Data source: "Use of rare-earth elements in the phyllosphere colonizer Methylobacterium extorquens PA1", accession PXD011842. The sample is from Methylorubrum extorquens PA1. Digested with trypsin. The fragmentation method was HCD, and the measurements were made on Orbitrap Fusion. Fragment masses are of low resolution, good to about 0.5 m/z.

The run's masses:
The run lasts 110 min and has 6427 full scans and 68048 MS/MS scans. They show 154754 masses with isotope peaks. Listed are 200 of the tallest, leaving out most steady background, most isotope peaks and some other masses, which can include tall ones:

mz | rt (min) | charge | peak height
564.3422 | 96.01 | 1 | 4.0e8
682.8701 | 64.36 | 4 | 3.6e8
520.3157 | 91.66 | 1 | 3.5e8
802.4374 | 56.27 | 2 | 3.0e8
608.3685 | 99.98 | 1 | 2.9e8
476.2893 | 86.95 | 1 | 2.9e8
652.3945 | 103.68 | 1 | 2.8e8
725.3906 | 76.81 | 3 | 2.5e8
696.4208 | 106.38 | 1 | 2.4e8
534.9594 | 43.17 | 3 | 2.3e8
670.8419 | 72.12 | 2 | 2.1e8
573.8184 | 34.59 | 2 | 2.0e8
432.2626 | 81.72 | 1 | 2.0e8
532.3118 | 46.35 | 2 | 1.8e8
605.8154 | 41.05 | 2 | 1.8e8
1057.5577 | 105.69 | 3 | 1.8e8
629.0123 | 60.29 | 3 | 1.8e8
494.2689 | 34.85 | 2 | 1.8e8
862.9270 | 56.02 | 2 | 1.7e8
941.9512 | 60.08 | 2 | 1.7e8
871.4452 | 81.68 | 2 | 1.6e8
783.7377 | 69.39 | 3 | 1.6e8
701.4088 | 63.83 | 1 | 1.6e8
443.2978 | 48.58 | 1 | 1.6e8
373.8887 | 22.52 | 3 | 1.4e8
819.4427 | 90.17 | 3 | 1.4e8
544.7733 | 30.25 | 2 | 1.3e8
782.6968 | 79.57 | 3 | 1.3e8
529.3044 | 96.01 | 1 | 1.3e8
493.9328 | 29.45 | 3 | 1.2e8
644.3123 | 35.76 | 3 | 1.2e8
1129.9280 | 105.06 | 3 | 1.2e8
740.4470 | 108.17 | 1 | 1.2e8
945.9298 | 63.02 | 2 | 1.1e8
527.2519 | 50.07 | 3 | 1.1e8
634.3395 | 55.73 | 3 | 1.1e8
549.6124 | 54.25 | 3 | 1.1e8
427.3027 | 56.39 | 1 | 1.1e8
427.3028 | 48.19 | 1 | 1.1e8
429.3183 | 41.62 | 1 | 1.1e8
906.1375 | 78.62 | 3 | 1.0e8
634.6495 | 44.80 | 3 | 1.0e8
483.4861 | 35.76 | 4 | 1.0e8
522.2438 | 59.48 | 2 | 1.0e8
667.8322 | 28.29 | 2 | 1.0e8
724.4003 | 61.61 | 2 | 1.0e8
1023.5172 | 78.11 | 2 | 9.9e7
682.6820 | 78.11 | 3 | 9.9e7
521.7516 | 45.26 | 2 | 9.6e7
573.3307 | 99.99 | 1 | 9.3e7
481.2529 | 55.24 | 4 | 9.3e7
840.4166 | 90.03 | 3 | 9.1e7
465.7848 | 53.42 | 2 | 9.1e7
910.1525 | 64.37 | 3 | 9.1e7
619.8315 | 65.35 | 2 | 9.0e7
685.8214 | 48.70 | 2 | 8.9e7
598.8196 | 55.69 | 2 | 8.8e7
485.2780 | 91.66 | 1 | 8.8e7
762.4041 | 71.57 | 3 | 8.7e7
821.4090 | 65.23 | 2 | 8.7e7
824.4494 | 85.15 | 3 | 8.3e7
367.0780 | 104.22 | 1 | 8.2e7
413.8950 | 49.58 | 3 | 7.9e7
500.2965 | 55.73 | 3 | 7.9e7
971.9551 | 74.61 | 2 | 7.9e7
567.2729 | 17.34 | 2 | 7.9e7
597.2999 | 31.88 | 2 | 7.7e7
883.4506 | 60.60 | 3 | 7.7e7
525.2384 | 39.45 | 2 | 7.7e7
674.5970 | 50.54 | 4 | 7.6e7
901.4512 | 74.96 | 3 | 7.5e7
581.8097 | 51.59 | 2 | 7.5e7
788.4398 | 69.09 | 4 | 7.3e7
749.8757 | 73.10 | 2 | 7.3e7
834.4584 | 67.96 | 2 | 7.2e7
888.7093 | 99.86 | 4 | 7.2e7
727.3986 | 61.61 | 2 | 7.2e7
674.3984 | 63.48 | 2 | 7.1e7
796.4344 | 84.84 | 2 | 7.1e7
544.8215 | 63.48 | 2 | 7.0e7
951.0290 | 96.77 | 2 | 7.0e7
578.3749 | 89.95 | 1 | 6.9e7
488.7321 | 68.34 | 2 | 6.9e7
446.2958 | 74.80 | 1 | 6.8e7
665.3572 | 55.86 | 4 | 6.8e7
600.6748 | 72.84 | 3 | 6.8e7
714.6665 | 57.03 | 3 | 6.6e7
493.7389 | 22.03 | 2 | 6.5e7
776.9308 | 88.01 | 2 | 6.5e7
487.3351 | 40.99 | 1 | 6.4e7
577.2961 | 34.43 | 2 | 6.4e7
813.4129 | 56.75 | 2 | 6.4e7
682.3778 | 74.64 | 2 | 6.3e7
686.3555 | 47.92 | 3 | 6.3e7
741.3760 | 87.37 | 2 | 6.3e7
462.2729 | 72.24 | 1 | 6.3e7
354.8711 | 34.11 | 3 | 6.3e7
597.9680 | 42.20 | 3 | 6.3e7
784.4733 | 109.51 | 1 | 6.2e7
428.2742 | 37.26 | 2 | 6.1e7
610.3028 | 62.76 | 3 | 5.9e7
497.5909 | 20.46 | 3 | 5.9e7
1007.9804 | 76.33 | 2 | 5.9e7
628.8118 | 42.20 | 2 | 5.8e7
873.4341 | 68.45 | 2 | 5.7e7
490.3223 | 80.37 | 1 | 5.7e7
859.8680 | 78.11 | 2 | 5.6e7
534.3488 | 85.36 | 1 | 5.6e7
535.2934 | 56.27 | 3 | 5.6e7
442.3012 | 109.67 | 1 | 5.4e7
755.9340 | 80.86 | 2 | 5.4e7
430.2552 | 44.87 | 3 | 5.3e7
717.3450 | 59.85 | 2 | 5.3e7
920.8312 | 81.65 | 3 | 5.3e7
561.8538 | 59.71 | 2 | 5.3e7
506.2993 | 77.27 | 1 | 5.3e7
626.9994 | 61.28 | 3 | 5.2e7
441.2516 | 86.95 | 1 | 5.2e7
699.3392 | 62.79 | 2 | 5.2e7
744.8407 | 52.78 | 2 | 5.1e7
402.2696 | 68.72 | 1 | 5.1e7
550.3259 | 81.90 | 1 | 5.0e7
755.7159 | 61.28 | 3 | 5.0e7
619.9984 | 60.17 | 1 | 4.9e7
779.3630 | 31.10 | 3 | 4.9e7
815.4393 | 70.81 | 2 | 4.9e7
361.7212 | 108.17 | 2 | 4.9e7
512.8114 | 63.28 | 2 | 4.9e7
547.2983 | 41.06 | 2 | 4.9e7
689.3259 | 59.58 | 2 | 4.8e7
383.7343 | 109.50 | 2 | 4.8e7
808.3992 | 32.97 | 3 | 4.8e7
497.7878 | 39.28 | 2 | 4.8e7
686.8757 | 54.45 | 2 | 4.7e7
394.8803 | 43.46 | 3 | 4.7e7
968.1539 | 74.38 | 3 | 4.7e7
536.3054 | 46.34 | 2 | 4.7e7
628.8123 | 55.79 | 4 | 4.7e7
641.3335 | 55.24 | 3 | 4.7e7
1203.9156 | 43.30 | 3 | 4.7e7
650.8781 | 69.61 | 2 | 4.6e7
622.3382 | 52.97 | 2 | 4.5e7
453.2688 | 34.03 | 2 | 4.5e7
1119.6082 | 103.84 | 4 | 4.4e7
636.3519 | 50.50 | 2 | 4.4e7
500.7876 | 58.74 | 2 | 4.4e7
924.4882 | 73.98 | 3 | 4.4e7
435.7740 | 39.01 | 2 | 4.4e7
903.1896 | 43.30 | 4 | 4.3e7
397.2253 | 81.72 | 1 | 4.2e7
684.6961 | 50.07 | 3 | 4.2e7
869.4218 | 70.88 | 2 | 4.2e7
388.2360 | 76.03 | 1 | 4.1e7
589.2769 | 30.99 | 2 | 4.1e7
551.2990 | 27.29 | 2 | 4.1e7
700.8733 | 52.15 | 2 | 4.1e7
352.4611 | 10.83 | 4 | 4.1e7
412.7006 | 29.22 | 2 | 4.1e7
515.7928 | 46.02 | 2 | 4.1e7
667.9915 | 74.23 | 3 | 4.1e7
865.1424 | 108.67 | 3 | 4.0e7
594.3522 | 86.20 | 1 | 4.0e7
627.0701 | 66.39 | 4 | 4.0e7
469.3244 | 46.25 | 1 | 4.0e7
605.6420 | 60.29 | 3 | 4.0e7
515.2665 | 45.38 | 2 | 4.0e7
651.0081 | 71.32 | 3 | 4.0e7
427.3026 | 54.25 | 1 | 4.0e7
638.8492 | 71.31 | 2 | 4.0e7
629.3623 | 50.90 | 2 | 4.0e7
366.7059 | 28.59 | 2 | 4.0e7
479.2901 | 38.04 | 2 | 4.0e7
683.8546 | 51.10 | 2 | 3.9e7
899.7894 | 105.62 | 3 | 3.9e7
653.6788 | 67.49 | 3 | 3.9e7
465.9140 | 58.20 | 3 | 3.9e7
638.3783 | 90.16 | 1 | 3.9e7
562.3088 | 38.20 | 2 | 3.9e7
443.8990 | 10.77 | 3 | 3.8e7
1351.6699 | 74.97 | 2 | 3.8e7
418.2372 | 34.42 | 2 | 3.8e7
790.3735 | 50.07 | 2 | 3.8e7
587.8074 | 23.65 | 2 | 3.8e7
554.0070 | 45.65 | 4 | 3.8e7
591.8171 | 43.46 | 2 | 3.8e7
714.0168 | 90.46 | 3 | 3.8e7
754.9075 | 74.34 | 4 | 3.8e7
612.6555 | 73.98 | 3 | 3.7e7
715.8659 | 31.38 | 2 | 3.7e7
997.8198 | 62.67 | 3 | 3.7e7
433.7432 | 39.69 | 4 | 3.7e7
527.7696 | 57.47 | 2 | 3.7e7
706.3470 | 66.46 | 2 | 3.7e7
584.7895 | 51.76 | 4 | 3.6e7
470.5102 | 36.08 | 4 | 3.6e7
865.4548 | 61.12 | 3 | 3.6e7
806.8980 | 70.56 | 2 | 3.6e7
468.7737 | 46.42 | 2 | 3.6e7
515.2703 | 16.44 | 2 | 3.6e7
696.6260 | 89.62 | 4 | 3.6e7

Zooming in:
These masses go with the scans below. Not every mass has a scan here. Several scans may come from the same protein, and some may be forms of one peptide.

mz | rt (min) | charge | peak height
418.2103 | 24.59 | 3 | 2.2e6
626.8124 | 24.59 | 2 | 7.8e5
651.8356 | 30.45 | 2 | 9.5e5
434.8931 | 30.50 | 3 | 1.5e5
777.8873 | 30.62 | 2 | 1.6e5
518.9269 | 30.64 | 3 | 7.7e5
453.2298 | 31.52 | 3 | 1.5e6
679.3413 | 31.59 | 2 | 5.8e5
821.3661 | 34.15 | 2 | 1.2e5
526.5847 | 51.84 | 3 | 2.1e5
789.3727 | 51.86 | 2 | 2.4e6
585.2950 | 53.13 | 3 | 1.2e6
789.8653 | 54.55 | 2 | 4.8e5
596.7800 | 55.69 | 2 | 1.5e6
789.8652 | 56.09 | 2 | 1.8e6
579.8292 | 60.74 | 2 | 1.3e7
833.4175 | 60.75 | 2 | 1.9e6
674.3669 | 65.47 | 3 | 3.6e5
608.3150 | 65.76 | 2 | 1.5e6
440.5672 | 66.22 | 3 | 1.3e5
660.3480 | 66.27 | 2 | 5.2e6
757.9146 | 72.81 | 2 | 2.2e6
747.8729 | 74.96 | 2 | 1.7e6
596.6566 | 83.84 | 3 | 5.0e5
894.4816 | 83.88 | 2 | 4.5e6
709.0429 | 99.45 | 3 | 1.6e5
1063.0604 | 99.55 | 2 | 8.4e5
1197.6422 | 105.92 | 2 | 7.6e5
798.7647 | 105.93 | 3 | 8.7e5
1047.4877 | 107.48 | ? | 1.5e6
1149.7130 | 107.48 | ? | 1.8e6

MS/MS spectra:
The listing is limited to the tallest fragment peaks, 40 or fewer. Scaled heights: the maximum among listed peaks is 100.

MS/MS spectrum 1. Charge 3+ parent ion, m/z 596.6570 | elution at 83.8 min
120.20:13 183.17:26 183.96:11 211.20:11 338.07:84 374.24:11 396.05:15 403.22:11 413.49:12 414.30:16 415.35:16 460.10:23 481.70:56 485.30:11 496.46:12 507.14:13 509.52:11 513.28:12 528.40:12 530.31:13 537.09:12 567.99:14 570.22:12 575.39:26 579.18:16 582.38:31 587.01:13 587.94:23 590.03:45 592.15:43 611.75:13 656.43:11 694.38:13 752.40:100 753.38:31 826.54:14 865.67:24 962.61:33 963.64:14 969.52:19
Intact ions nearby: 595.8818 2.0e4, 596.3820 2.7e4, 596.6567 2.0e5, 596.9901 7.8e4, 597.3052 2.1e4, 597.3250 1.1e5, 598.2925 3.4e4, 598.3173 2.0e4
Rank 1: VNSLVLEAPIGLEDYR
How sure: 90%
From: Putative alpha/beta hydrolase (TK0001_2612, A0A2N9APC6, Methylorubrum extorquens)
Ion assignments:
752.40 → y6
338.07 → y2
481.70 → y8++
962.61 → y8
753.38 → y6 M+1
582.38 → y4
414.30 → b4
826.54 → b8
963.64 → y8 M+1
513.28 → b5

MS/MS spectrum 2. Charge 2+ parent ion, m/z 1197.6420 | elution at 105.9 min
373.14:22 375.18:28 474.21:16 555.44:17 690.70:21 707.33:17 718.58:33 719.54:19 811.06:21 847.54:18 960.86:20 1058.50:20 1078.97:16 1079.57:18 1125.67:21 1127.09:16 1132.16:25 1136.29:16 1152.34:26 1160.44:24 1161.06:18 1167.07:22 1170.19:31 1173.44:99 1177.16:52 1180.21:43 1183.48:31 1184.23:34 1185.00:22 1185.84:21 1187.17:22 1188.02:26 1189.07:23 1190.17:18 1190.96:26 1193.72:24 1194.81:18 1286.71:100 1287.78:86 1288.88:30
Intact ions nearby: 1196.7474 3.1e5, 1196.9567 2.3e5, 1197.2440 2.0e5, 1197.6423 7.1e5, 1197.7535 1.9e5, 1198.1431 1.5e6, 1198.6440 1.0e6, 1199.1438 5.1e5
Rank 1: QLMTSYALSIPASAIEPFVSIR
How sure: 90%
From: Putative alpha/beta hydrolase (TK0001_2612, A0A2N9APC6, Methylorubrum extorquens)
Ion assignments:
1286.71 → y12
1287.78 → y12 M+1
718.58 → y6
375.18 → y3
373.14 → b3
719.54 → y6 M+1
847.54 → y7
707.33 → b6-NH3
474.21 → b4 or y4

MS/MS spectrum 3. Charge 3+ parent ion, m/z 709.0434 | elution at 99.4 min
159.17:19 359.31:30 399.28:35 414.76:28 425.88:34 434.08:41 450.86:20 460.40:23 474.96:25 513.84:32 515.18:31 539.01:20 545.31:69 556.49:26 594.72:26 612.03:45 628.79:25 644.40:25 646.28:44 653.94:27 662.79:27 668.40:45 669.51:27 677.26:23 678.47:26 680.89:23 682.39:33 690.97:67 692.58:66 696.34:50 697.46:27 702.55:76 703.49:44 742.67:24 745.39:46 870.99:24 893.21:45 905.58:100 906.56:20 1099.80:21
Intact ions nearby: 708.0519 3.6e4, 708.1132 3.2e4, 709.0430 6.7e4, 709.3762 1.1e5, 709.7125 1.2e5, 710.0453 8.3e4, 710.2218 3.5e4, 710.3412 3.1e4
Rank 1: LVWIETPGNPLC[Carbamidomethyl]TVADIAR
How sure: 90%
From: Putative cystathionine gamma-synthase, PLP-dependent (MetB) (TK0001_2924, A0A2N9AQA8, Methylorubrum extorquens)
Ion assignments:
905.58 → y8
545.31 → y5
690.97 → b12++
692.58 → y13++
745.39 → y7
399.28 → b3
359.31 → y3
644.40 → y6
906.56 → y8 M+1
159.17 → Imm-W

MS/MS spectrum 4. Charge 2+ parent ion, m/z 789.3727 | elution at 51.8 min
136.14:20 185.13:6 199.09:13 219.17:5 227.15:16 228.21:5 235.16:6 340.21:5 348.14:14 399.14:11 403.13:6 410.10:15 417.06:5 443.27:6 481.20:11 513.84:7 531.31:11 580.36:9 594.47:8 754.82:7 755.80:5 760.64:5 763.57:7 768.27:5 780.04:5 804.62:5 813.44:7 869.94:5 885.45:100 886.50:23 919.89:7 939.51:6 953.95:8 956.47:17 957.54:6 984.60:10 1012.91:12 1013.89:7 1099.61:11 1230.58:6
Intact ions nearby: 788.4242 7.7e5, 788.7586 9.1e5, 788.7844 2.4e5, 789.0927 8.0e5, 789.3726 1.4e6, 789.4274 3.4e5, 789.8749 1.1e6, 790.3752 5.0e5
Rank 1: LAYMDVPAADNANGR
How sure: 99%
From: Putative alpha/beta hydrolase (TK0001_2612, A0A2N9APC6, Methylorubrum extorquens)
Ion assignments:
885.45 → y9
886.50 → y9 M+1
136.14 → Imm-Y
348.14 → b3
399.14 → y4-H2O
1099.61 → y11
531.31 → y5
984.60 → y10
594.47 → b5
443.27 → y9++
1230.58 → y12
185.13 → b2

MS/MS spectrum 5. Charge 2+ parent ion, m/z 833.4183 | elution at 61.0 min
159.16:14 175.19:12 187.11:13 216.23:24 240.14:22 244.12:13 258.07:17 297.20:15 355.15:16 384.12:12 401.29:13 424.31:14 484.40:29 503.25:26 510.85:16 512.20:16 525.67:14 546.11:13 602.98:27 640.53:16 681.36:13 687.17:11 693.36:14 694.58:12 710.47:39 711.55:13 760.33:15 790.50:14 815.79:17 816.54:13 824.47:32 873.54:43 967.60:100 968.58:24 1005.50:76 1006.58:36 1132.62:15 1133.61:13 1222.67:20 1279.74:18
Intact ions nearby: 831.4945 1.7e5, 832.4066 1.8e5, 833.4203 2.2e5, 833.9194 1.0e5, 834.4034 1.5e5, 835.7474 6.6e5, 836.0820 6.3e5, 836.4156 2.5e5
Rank 1: ASVEGPGTPC[Carbamidomethyl]PPDLLR
How sure: 99%
From: Putative cystathionine gamma-synthase, PLP-dependent (MetB) (TK0001_2924, A0A2N9AQA8, Methylorubrum extorquens)
Ion assignments:
967.60 → y8
710.47 → y6
824.47 → p-H2O++
484.40 → y8++
602.98 → y11-H2O++
968.58 → y8 M+1
240.14 → b3-H2O
1222.67 → y11
1279.74 → y12
258.07 → b3
640.53 → y12++
1132.62 → b12-H2O
159.16 → b2
693.36 → y6-NH3
681.36 → b8-H2O
401.29 → y3
1133.61 → b12-H2O M+1
711.55 → y6 M+1
175.19 → y1

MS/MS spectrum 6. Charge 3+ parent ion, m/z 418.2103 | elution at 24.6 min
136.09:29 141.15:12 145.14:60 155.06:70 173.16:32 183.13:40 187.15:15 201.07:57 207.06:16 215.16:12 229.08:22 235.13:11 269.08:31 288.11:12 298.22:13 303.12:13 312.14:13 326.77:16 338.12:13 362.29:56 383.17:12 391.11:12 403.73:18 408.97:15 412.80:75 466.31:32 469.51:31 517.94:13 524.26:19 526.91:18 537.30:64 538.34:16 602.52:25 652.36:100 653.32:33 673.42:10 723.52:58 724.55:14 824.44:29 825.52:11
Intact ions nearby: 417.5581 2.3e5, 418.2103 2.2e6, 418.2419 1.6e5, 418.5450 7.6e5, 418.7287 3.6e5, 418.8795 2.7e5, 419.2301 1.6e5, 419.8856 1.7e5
Rank 1: EADLTADAYRK
How sure: 99%
From: Putative alpha/beta hydrolase (TK0001_2612, A0A2N9APC6, Methylorubrum extorquens)
Ion assignments:
652.36 → y5
412.80 → y7++
537.30 → y4
723.52 → y6
201.07 → b2
362.29 → y6++
183.13 → b2-H2O
653.32 → y5 M+1
466.31 → y3
173.16 → a2
469.51 → y8++
824.44 → y7
136.09 → Imm-Y
526.91 → y9++
403.73 → y7-H2O++
326.77 → y5++
538.34 → y4 M+1
724.55 → y6 M+1
517.94 → y9-H2O++
303.12 → y2
288.11 → a3
215.16 → b4++
825.52 → y7 M+1

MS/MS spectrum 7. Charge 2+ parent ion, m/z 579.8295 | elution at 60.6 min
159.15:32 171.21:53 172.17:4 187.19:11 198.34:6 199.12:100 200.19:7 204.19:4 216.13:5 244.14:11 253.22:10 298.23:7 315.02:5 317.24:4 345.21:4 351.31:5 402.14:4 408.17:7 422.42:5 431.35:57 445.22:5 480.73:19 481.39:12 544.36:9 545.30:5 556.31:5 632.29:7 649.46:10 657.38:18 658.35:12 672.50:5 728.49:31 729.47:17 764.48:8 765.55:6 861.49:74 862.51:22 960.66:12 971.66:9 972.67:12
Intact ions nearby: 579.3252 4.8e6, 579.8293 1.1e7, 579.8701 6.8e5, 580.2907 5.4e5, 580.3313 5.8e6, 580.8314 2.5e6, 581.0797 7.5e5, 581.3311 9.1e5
Rank 1: VVVPDQLGFGK
How sure: 99%
From: Putative alpha/beta hydrolase (TK0001_2612, A0A2N9APC6, Methylorubrum extorquens)
Ion assignments:
199.12 → b2
861.49 → y8
431.35 → y8++
171.21 → a2
862.51 → y8 M+1
480.73 → y9++
960.66 → y9
187.19 → y2-NH3
649.46 → y6
764.48 → y7
298.23 → b3
632.29 → y6-NH3
408.17 → y4
351.31 → y3
422.42 → y8-H2O++
204.19 → y2

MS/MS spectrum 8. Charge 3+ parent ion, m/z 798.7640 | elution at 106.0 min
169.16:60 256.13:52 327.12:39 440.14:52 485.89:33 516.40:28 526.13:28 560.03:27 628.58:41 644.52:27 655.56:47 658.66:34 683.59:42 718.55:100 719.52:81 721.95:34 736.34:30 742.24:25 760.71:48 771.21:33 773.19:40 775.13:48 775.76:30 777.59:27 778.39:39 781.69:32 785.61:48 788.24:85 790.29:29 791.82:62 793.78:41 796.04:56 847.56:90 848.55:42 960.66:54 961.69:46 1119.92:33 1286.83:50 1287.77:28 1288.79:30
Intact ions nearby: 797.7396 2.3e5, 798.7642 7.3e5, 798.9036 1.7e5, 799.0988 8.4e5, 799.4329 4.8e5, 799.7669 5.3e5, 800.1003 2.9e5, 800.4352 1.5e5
The same neutral mass as scan 2, in a different charge state and at about the same time. The peaks in common include that scan's y6, y7 and y12.
Rank 1: QLMTSYALSIPASAIEPFVSIR
How sure: 90%
From: Putative alpha/beta hydrolase (TK0001_2612, A0A2N9APC6, Methylorubrum extorquens)
Ion assignments:
718.55 → y6
847.56 → y7
960.66 → y8
1286.83 → y12
848.55 → y7 M+1
516.40 → y9++
1287.77 → y12 M+1
777.59 → b7-H2O
560.03 → y10++

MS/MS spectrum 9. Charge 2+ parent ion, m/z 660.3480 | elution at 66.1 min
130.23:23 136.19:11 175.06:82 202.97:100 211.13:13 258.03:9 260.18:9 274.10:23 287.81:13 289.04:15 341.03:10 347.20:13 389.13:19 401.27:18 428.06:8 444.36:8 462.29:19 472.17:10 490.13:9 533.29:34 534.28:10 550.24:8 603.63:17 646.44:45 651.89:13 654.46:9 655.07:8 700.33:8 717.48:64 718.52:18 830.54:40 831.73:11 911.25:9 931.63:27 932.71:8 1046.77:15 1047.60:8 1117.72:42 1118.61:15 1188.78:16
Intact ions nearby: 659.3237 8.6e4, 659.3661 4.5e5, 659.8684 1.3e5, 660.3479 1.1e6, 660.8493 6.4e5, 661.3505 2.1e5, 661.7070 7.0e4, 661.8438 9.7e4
Rank 1: MAADTLALADSLK
How sure: 99%
From: Putative alpha/beta hydrolase (TK0001_2612, A0A2N9APC6, Methylorubrum extorquens)
Ion assignments:
202.97 → b2
175.06 → a2
717.48 → y7
646.44 → y6
1117.72 → y11
830.54 → y8
533.29 → y5
931.63 → y9
274.10 → b3
130.23 → y1-NH3
462.29 → y4
389.13 → b4
718.52 → y7 M+1
1188.78 → y12
1046.77 → y10
1118.61 → y11 M+1
347.20 → y3
831.73 → y8 M+1
472.17 → b5-H2O
534.28 → y5 M+1
260.18 → y2
490.13 → b5
1047.60 → y10 M+1
932.71 → y9 M+1
444.36 → y4-H2O
700.33 → y7-NH3

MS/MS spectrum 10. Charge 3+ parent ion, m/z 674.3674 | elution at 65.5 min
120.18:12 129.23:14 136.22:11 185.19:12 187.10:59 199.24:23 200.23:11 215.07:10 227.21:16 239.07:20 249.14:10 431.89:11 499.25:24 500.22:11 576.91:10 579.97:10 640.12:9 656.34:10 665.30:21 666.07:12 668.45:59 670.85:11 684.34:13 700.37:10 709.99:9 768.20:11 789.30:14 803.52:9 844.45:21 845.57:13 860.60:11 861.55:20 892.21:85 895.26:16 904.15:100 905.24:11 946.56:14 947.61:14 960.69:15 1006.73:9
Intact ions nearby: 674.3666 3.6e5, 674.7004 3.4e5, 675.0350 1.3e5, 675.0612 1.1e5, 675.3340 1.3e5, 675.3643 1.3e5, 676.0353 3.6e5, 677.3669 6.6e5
Rank 1: TLSNAGYRVVVPDQLGFGK
How sure: 90%
From: Putative alpha/beta hydrolase (TK0001_2612, A0A2N9APC6, Methylorubrum extorquens)
Ion assignments:
904.15 → y17++
668.45 → p-H2O+++
187.10 → a2
844.45 → y8-NH3
861.55 → y8
960.69 → y18++ or y9
845.57 → y8-NH3 M+1
120.18 → Imm-F
136.22 → Imm-Y
768.20 → y14++
860.60 → y16++
579.97 → y11++
215.07 → b2
803.52 → y15++

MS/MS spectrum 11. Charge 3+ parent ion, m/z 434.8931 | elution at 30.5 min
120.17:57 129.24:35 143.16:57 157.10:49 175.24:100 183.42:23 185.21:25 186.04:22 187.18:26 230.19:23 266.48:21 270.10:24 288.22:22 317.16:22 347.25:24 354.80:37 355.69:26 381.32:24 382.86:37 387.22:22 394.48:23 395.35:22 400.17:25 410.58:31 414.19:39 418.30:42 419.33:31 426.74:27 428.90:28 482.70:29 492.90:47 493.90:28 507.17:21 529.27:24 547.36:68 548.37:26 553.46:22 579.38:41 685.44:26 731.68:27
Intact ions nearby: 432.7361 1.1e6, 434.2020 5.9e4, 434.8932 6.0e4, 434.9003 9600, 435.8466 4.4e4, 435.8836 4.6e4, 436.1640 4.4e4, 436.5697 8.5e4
Rank 1: VAGGESAAIETAAR
How sure: 90%
From: Putative cystathionine gamma-synthase, PLP-dependent (MetB) (TK0001_2924, A0A2N9AQA8, Methylorubrum extorquens)
Ion assignments:
175.24 → y1
547.36 → y5
143.16 → a2
157.10 → y1-H2O
418.30 → y4
414.19 → b5
548.37 → y5 M+1
317.16 → y3

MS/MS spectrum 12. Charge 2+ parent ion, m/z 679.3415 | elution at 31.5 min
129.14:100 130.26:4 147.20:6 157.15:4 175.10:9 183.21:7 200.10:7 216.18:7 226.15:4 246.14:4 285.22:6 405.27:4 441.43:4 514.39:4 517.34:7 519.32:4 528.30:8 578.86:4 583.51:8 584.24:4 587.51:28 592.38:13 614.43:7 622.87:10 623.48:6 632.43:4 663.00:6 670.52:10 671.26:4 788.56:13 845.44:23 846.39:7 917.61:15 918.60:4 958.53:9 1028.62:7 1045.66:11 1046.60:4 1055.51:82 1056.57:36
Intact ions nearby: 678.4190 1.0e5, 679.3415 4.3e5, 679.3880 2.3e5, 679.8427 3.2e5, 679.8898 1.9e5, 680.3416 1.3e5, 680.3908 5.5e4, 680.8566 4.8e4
Rank 1: SSKPIGSYTFDR
How sure: 99%
From: Putative alpha/beta hydrolase (TK0001_2612, A0A2N9APC6, Methylorubrum extorquens)
Ion assignments:
1055.51 → y9
1056.57 → y9 M+1
845.44 → y7
592.38 → y10++ or b11++
788.56 → y6
670.52 → p-H2O++
175.10 → b2 or y1
958.53 → y8
528.30 → y9++
846.39 → y7 M+1
285.22 → b3-H2O
147.20 → a2
519.32 → y9-H2O++

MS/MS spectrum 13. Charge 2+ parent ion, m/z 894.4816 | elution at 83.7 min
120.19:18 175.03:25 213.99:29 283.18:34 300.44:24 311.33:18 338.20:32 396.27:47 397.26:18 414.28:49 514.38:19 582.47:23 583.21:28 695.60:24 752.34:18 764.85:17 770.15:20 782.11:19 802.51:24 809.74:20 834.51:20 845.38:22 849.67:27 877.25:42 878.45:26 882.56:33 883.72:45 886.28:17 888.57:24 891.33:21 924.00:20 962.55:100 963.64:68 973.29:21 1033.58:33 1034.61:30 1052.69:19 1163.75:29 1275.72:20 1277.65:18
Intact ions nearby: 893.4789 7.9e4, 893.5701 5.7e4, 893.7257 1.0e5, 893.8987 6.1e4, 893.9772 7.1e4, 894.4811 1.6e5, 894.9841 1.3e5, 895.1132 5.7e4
Same neutral mass as scan 1, in a different charge state and at about the same time. The peaks in common include scan 1's b4, y2, y4, y6 and y8.
Rank 1: VNSLVLEAPIGLEDYR
How sure: 99%
From: Putative alpha/beta hydrolase (TK0001_2612, A0A2N9APC6, Methylorubrum extorquens)
Ion assignments:
962.55 → y8
963.64 → y8 M+1
414.28 → b4
396.27 → b4-H2O
283.18 → b3-H2O
1033.58 → y9
338.20 → y2
213.99 → b2
175.03 → y1
695.60 → y5
582.47 → y4
845.38 → y15++
1275.72 → y11
752.34 → y6

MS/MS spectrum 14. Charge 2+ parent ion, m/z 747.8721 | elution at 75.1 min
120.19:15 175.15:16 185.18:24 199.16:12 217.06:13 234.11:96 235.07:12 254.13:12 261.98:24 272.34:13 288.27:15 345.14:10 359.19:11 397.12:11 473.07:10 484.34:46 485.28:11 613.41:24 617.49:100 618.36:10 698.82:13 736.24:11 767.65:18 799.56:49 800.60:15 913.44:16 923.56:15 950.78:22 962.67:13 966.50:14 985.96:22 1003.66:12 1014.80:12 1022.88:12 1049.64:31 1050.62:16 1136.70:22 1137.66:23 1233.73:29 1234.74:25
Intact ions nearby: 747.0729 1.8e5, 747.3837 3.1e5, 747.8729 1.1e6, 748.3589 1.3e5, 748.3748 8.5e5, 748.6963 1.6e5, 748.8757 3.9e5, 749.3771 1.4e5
Rank 1: NFPSSYWEPVIR
How sure: 99%
From: Putative alpha/beta hydrolase (TK0001_2612, A0A2N9APC6, Methylorubrum extorquens)
Ion assignments:
617.49 → y10++
234.11 → a2
799.56 → y6
484.34 → y4
1049.64 → y8
1233.73 → y10
1234.74 → y10 M+1
613.41 → y5
1136.70 → y9
1050.62 → y8 M+1
175.15 → y1
800.60 → y6 M+1
120.19 → Imm-F
288.27 → y2
962.67 → y7
359.19 → b3
485.28 → y4 M+1

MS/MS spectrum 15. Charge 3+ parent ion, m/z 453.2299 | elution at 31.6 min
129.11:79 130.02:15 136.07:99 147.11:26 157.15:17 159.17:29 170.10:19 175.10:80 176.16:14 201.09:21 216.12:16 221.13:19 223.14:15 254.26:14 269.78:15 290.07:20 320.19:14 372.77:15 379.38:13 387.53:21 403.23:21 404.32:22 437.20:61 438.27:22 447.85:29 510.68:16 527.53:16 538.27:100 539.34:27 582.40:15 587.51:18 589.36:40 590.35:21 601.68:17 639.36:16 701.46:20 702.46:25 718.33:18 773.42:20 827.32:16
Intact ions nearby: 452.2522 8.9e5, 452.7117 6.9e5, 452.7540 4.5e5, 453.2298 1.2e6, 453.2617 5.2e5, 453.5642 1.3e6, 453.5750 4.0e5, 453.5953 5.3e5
Rank 1: SSKPIGSYTFDR
How sure: 99%
From: Putative alpha/beta hydrolase (TK0001_2612, A0A2N9APC6, Methylorubrum extorquens)
Ion assignments:
538.27 → y4
136.07 → Imm-Y
175.10 → y1 or b2
437.20 → y3
539.34 → y4 M+1
147.11 → a2
438.27 → y3 M+1
701.46 → y5
290.07 → y2
157.15 → y1-H2O or b2-H2O
827.32 → y7-H2O
639.36 → b7-H2O
269.78 → y4++
320.19 → b7-H2O++

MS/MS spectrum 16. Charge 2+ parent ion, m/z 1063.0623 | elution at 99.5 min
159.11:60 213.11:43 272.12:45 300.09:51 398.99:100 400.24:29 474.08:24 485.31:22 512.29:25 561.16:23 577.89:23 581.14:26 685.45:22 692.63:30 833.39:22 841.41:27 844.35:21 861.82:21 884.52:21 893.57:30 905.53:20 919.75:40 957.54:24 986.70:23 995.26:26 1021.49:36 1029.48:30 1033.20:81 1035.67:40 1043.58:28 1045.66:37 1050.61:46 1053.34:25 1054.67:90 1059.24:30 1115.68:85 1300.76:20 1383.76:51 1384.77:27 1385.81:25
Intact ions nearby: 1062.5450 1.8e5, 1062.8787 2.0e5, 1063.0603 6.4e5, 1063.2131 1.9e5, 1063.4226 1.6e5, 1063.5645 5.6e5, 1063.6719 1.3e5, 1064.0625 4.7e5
The same neutral mass as scan 3, in a different charge state and at about the same time. Shared peaks include that scan's b3, y8 and y13++.
Rank 1: LVWIETPGNPLC[Carbamidomethyl]TVADIAR
How sure: 90%
From: Putative cystathionine gamma-synthase, PLP-dependent (MetB) (TK0001_2924, A0A2N9AQA8, Methylorubrum extorquens)
Ion assignments:
398.99 → b3
1115.68 → y10
159.11 → Imm-W
1383.76 → y13
213.11 → b2
692.63 → y13++
1384.77 → y13 M+1
512.29 → b4
474.08 → y4
905.53 → y8

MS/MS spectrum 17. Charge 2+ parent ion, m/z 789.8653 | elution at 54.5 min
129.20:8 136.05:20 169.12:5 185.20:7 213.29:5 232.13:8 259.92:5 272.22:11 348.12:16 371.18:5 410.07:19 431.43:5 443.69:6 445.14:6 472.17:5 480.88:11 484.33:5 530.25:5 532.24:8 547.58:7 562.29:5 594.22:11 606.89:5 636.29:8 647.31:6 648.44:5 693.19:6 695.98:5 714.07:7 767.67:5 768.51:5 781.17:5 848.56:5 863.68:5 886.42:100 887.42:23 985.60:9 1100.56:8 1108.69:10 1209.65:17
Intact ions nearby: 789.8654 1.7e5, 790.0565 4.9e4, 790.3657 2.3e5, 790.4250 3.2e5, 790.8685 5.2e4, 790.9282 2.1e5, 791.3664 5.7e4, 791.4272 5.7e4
Compared with scan 4, the neutral mass is about 0.99 Da heavier. The peaks in common include that scan's b2, b3, b5 and y9++.
Rank 1: LAYMDVPAADNAN[Deamidated]GR
How sure: 80%
Other possibilities: LAYMDVPAADN[Deamidated]ANGR - 15%
The peaks do not settle the modification site.
From: Putative alpha/beta hydrolase (TK0001_2612, A0A2N9APC6, Methylorubrum extorquens)
Ion assignments (top candidate):
886.42 → y9
887.42 → y9 M+1
136.05 → Imm-Y
348.12 → b3
594.22 → b5
985.60 → y10
1100.56 → y11
232.13 → y2
532.24 → y5
185.20 → b2
443.69 → y9++
693.19 → b6
647.31 → y6
484.33 → y10-H2O++

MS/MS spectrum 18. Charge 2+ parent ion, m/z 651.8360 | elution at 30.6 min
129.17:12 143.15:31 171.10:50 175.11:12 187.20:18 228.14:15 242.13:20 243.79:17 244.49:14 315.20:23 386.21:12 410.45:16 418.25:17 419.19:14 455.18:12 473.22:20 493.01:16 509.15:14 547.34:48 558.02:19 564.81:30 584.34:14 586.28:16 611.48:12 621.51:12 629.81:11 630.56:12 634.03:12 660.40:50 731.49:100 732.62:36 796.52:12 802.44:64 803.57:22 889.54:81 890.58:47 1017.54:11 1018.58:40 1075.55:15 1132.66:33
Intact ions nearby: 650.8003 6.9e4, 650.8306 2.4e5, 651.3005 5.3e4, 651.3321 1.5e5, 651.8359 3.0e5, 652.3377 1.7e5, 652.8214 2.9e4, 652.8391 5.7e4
The same neutral mass as scan 11, at another charge and at about the same time. The peaks in common include scan 11's y1, y4 and y5.
Rank 1: VAGGESAAIETAAR
How sure: 99%
From: Putative cystathionine gamma-synthase, PLP-dependent (MetB) (TK0001_2924, A0A2N9AQA8, Methylorubrum extorquens)
Ion assignments:
731.49 → y7
889.54 → y9
802.44 → y8
660.40 → y6
171.10 → b2
547.34 → y5
890.58 → y9 M+1
1018.58 → y10
732.62 → y7 M+1
1132.66 → y12
143.15 → a2
803.57 → y8 M+1
473.22 → a6
558.02 → y12-H2O++
418.25 → y4
228.14 → b3
1075.55 → y11
386.21 → a5
175.11 → y1

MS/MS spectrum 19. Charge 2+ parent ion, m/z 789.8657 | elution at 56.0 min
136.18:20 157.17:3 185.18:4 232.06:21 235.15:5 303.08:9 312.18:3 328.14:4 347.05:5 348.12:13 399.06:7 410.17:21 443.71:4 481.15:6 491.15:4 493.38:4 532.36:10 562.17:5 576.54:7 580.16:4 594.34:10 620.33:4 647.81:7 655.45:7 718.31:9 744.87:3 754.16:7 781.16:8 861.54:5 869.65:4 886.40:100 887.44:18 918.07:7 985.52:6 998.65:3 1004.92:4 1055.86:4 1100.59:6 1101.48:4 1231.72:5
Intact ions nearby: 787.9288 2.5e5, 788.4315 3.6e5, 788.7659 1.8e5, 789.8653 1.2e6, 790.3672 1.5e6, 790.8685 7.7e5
Against scan 4, the neutral mass is about 0.99 Da heavier. Shared peaks include that scan's b2, b3, b5 and y9++.
Rank 1: LAYMDVPAADNAN[Deamidated]GR
How sure: 95%
From: Putative alpha/beta hydrolase (TK0001_2612, A0A2N9APC6, Methylorubrum extorquens)
Ion assignments:
886.40 → y9
232.06 → y2
136.18 → Imm-Y
887.44 → y9 M+1
348.12 → b3
532.36 → y5
594.34 → b5
718.31 → y7
985.52 → y10
1100.59 → y11
347.05 → y3
1231.72 → y12
861.54 → b8
443.71 → y9++
185.18 → b2
493.38 → y10++
1101.48 → y11 M+1

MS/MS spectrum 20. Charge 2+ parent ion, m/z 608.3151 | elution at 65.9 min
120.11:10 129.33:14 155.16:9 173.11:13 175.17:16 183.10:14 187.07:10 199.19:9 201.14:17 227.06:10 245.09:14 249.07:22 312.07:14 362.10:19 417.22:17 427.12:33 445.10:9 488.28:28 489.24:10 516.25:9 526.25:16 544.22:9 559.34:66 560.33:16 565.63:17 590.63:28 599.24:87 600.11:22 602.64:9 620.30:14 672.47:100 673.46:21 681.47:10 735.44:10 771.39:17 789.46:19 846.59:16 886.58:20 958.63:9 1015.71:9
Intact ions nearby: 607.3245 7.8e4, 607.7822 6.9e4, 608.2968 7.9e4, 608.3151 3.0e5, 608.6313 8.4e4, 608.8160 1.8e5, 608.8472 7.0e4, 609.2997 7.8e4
Rank 1: EAEDVIAALER
How sure: 99%
From: Putative cystathionine gamma-synthase, PLP-dependent (MetB) (TK0001_2924, A0A2N9AQA8, Methylorubrum extorquens)
Ion assignments:
672.47 → y6
599.24 → p-H2O++
559.34 → y5
427.12 → b4-H2O
488.28 → y4
673.46 → y6 M+1
886.58 → y8
417.22 → y3 or a4
771.39 → y7 or a8
201.14 → b2
175.17 → y1
526.25 → b5-H2O
560.33 → y5 M+1
183.10 → b2-H2O
312.07 → b3-H2O
173.11 → a2
489.24 → y4 M+1
445.10 → b4
1015.71 → y9
544.22 → b5
516.25 → a5

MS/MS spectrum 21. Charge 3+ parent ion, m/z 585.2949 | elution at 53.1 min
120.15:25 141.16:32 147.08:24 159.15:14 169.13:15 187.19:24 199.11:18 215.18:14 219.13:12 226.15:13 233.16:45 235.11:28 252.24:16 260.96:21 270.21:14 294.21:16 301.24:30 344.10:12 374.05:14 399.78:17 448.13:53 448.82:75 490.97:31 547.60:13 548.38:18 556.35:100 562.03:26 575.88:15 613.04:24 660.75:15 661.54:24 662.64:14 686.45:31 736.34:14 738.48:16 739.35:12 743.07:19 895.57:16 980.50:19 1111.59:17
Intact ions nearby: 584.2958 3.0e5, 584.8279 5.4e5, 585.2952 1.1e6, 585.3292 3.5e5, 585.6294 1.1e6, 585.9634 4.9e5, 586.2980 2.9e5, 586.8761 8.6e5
Rank 1: APTLFIMGANDHNAPGK
How sure: 99%
From: Putative alpha/beta hydrolase (TK0001_2612, A0A2N9APC6, Methylorubrum extorquens)
Ion assignments:
556.35 → y11++
141.16 → a2
686.45 → y13++
490.97 → y10++
301.24 → y3
562.03 → y16+++
120.15 → Imm-F
613.04 → y12++
147.08 → y1
980.50 → y10
743.07 → y14++
1111.59 → y11
738.48 → y7
252.24 → b3-H2O
169.13 → b2
270.21 → b3

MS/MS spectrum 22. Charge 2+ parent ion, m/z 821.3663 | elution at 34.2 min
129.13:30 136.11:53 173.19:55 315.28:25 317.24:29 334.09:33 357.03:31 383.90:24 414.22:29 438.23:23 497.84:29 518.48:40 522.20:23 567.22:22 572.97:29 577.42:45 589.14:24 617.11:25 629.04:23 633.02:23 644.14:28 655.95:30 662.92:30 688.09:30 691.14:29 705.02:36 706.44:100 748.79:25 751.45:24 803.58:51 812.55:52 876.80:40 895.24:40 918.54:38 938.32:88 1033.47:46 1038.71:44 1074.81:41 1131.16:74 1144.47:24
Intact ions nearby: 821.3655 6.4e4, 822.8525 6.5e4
Rank 1: unknown

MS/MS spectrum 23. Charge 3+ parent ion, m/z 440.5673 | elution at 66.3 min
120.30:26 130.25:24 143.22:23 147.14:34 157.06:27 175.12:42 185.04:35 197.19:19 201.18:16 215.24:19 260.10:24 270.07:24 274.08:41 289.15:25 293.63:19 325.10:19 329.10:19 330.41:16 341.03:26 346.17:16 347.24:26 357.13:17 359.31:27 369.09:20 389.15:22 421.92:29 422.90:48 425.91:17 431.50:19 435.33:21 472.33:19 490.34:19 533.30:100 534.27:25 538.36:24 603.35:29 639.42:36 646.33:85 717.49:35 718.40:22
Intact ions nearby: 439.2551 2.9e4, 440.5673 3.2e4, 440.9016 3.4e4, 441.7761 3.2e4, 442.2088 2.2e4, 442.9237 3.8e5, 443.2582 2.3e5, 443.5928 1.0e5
The same neutral mass as scan 9, in a different charge state and at about the same time. Recurring here: scan 9's b3, b4, b5, y2, y3, y5, y6 and y7.
Rank 1: MAADTLALADSLK
How sure: 99%
From: Putative alpha/beta hydrolase (TK0001_2612, A0A2N9APC6, Methylorubrum extorquens)
Ion assignments:
533.30 → y5
646.33 → y6
175.12 → a2
274.08 → b3
185.04 → b2-H2O
717.49 → y7
147.14 → y1
603.35 → b6
359.31 → y7++
347.24 → y3
534.27 → y5 M+1
260.10 → y2
389.15 → b4
490.34 → b5

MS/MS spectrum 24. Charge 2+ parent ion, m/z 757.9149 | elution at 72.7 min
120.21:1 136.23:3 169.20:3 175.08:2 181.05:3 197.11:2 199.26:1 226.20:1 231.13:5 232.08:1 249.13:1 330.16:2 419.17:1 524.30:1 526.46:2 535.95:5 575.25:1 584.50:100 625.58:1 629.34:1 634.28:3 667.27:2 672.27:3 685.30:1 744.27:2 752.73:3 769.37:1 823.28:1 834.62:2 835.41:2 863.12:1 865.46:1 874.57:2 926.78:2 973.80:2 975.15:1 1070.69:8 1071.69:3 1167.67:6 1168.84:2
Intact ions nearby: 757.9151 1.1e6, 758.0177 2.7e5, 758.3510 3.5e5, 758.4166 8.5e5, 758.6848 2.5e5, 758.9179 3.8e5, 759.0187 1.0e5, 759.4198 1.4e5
Rank 1: FTVPPVSDEALIAR
How sure: 99%
From: Putative alpha/beta hydrolase (TK0001_2612, A0A2N9APC6, Methylorubrum extorquens)
Ion assignments:
584.50 → y11++
1070.69 → y10
1167.67 → y11
535.95 → y10++
231.13 → b2-H2O
672.27 → y6
634.28 → y12++
1071.69 → y10 M+1
330.16 → b3-H2O
874.57 → y8
1168.84 → y11 M+1

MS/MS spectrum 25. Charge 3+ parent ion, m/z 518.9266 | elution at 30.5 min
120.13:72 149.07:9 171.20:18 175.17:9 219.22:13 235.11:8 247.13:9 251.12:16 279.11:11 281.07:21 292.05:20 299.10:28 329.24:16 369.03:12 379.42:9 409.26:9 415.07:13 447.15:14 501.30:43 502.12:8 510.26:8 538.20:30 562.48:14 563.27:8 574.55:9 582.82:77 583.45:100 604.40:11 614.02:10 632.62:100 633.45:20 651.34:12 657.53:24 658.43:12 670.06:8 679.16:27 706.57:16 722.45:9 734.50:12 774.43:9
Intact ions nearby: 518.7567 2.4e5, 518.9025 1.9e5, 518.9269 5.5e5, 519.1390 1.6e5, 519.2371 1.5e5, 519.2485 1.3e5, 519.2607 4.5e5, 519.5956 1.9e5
Rank 1: SGFVYARPDNATTR
How sure: 99%
From: Putative cystathionine gamma-synthase, PLP-dependent (MetB) (TK0001_2924, A0A2N9AQA8, Methylorubrum extorquens)
Ion assignments:
632.62 → y11++
582.82 → y10++
120.13 → Imm-F
501.30 → y9++
292.05 → b3
562.48 → y5
734.50 → y13++
175.17 → y1
774.43 → y7

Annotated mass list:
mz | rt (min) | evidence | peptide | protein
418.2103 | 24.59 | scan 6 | EADLTADAYRK | Putative alpha/beta hydrolase (A0A2N9APC6)
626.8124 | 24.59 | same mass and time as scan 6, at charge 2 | EADLTADAYRK | Putative alpha/beta hydrolase (A0A2N9APC6)
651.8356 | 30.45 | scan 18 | VAGGESAAIETAAR | Putative cystathionine gamma-synthase, PLP-dependent (MetB) (A0A2N9AQA8)
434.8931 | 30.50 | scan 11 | VAGGESAAIETAAR | Putative cystathionine gamma-synthase, PLP-dependent (MetB) (A0A2N9AQA8)
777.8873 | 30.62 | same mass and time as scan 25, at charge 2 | SGFVYARPDNATTR | Putative cystathionine gamma-synthase, PLP-dependent (MetB) (A0A2N9AQA8)
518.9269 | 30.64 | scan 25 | SGFVYARPDNATTR | Putative cystathionine gamma-synthase, PLP-dependent (MetB) (A0A2N9AQA8)
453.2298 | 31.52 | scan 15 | SSKPIGSYTFDR | Putative alpha/beta hydrolase (A0A2N9APC6)
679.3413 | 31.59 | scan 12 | SSKPIGSYTFDR | Putative alpha/beta hydrolase (A0A2N9APC6)
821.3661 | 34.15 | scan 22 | unknown | -
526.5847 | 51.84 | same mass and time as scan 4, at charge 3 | LAYMDVPAADNANGR | Putative alpha/beta hydrolase (A0A2N9APC6)
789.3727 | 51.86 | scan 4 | LAYMDVPAADNANGR | Putative alpha/beta hydrolase (A0A2N9APC6)
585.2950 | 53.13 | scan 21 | APTLFIMGANDHNAPGK | Putative alpha/beta hydrolase (A0A2N9APC6)
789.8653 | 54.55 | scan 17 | LAYMDVPAADNAN[Deamidated]GR (site uncertain) | Putative alpha/beta hydrolase (A0A2N9APC6)
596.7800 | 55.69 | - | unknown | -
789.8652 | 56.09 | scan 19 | LAYMDVPAADNAN[Deamidated]GR | Putative alpha/beta hydrolase (A0A2N9APC6)
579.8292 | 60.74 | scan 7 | VVVPDQLGFGK | Putative alpha/beta hydrolase (A0A2N9APC6)
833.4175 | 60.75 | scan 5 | ASVEGPGTPC[Carbamidomethyl]PPDLLR | Putative cystathionine gamma-synthase, PLP-dependent (MetB) (A0A2N9AQA8)
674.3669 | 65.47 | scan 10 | TLSNAGYRVVVPDQLGFGK | Putative alpha/beta hydrolase (A0A2N9APC6)
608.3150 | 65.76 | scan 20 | EAEDVIAALER | Putative cystathionine gamma-synthase, PLP-dependent (MetB) (A0A2N9AQA8)
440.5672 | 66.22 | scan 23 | MAADTLALADSLK | Putative alpha/beta hydrolase (A0A2N9APC6)
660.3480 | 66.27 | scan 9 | MAADTLALADSLK | Putative alpha/beta hydrolase (A0A2N9APC6)
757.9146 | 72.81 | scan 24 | FTVPPVSDEALIAR | Putative alpha/beta hydrolase (A0A2N9APC6)
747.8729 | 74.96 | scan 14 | NFPSSYWEPVIR | Putative alpha/beta hydrolase (A0A2N9APC6)
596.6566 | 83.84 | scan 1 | VNSLVLEAPIGLEDYR | Putative alpha/beta hydrolase (A0A2N9APC6)
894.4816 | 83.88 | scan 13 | VNSLVLEAPIGLEDYR | Putative alpha/beta hydrolase (A0A2N9APC6)
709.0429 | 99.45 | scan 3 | LVWIETPGNPLC[Carbamidomethyl]TVADIAR | Putative cystathionine gamma-synthase, PLP-dependent (MetB) (A0A2N9AQA8)
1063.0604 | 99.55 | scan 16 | LVWIETPGNPLC[Carbamidomethyl]TVADIAR | Putative cystathionine gamma-synthase, PLP-dependent (MetB) (A0A2N9AQA8)
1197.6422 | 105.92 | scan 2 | QLMTSYALSIPASAIEPFVSIR | Putative alpha/beta hydrolase (A0A2N9APC6)
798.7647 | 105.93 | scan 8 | QLMTSYALSIPASAIEPFVSIR | Putative alpha/beta hydrolase (A0A2N9APC6)
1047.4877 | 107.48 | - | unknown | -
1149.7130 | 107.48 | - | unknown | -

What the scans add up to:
- Scans 1, 2, 4, 6, 7, 8, 9, 10, 12, 13, 14, 15, 17, 19, 21, 23 and 24: 11 peptides of Putative alpha/beta hydrolase (TK0001_2612, A0A2N9APC6, Methylorubrum extorquens). These scans cover residues 60-74, 83-138, 165-227 and 264-280 of its 339 residues.
- Scans 3, 5, 11, 16, 18, 20 and 25: 5 peptides of Putative cystathionine gamma-synthase, PLP-dependent (MetB) (TK0001_2924, A0A2N9AQA8, Methylorubrum extorquens). These scans cover residues 68-92, 167-185, 333-346 and 367-382 of its 409 residues.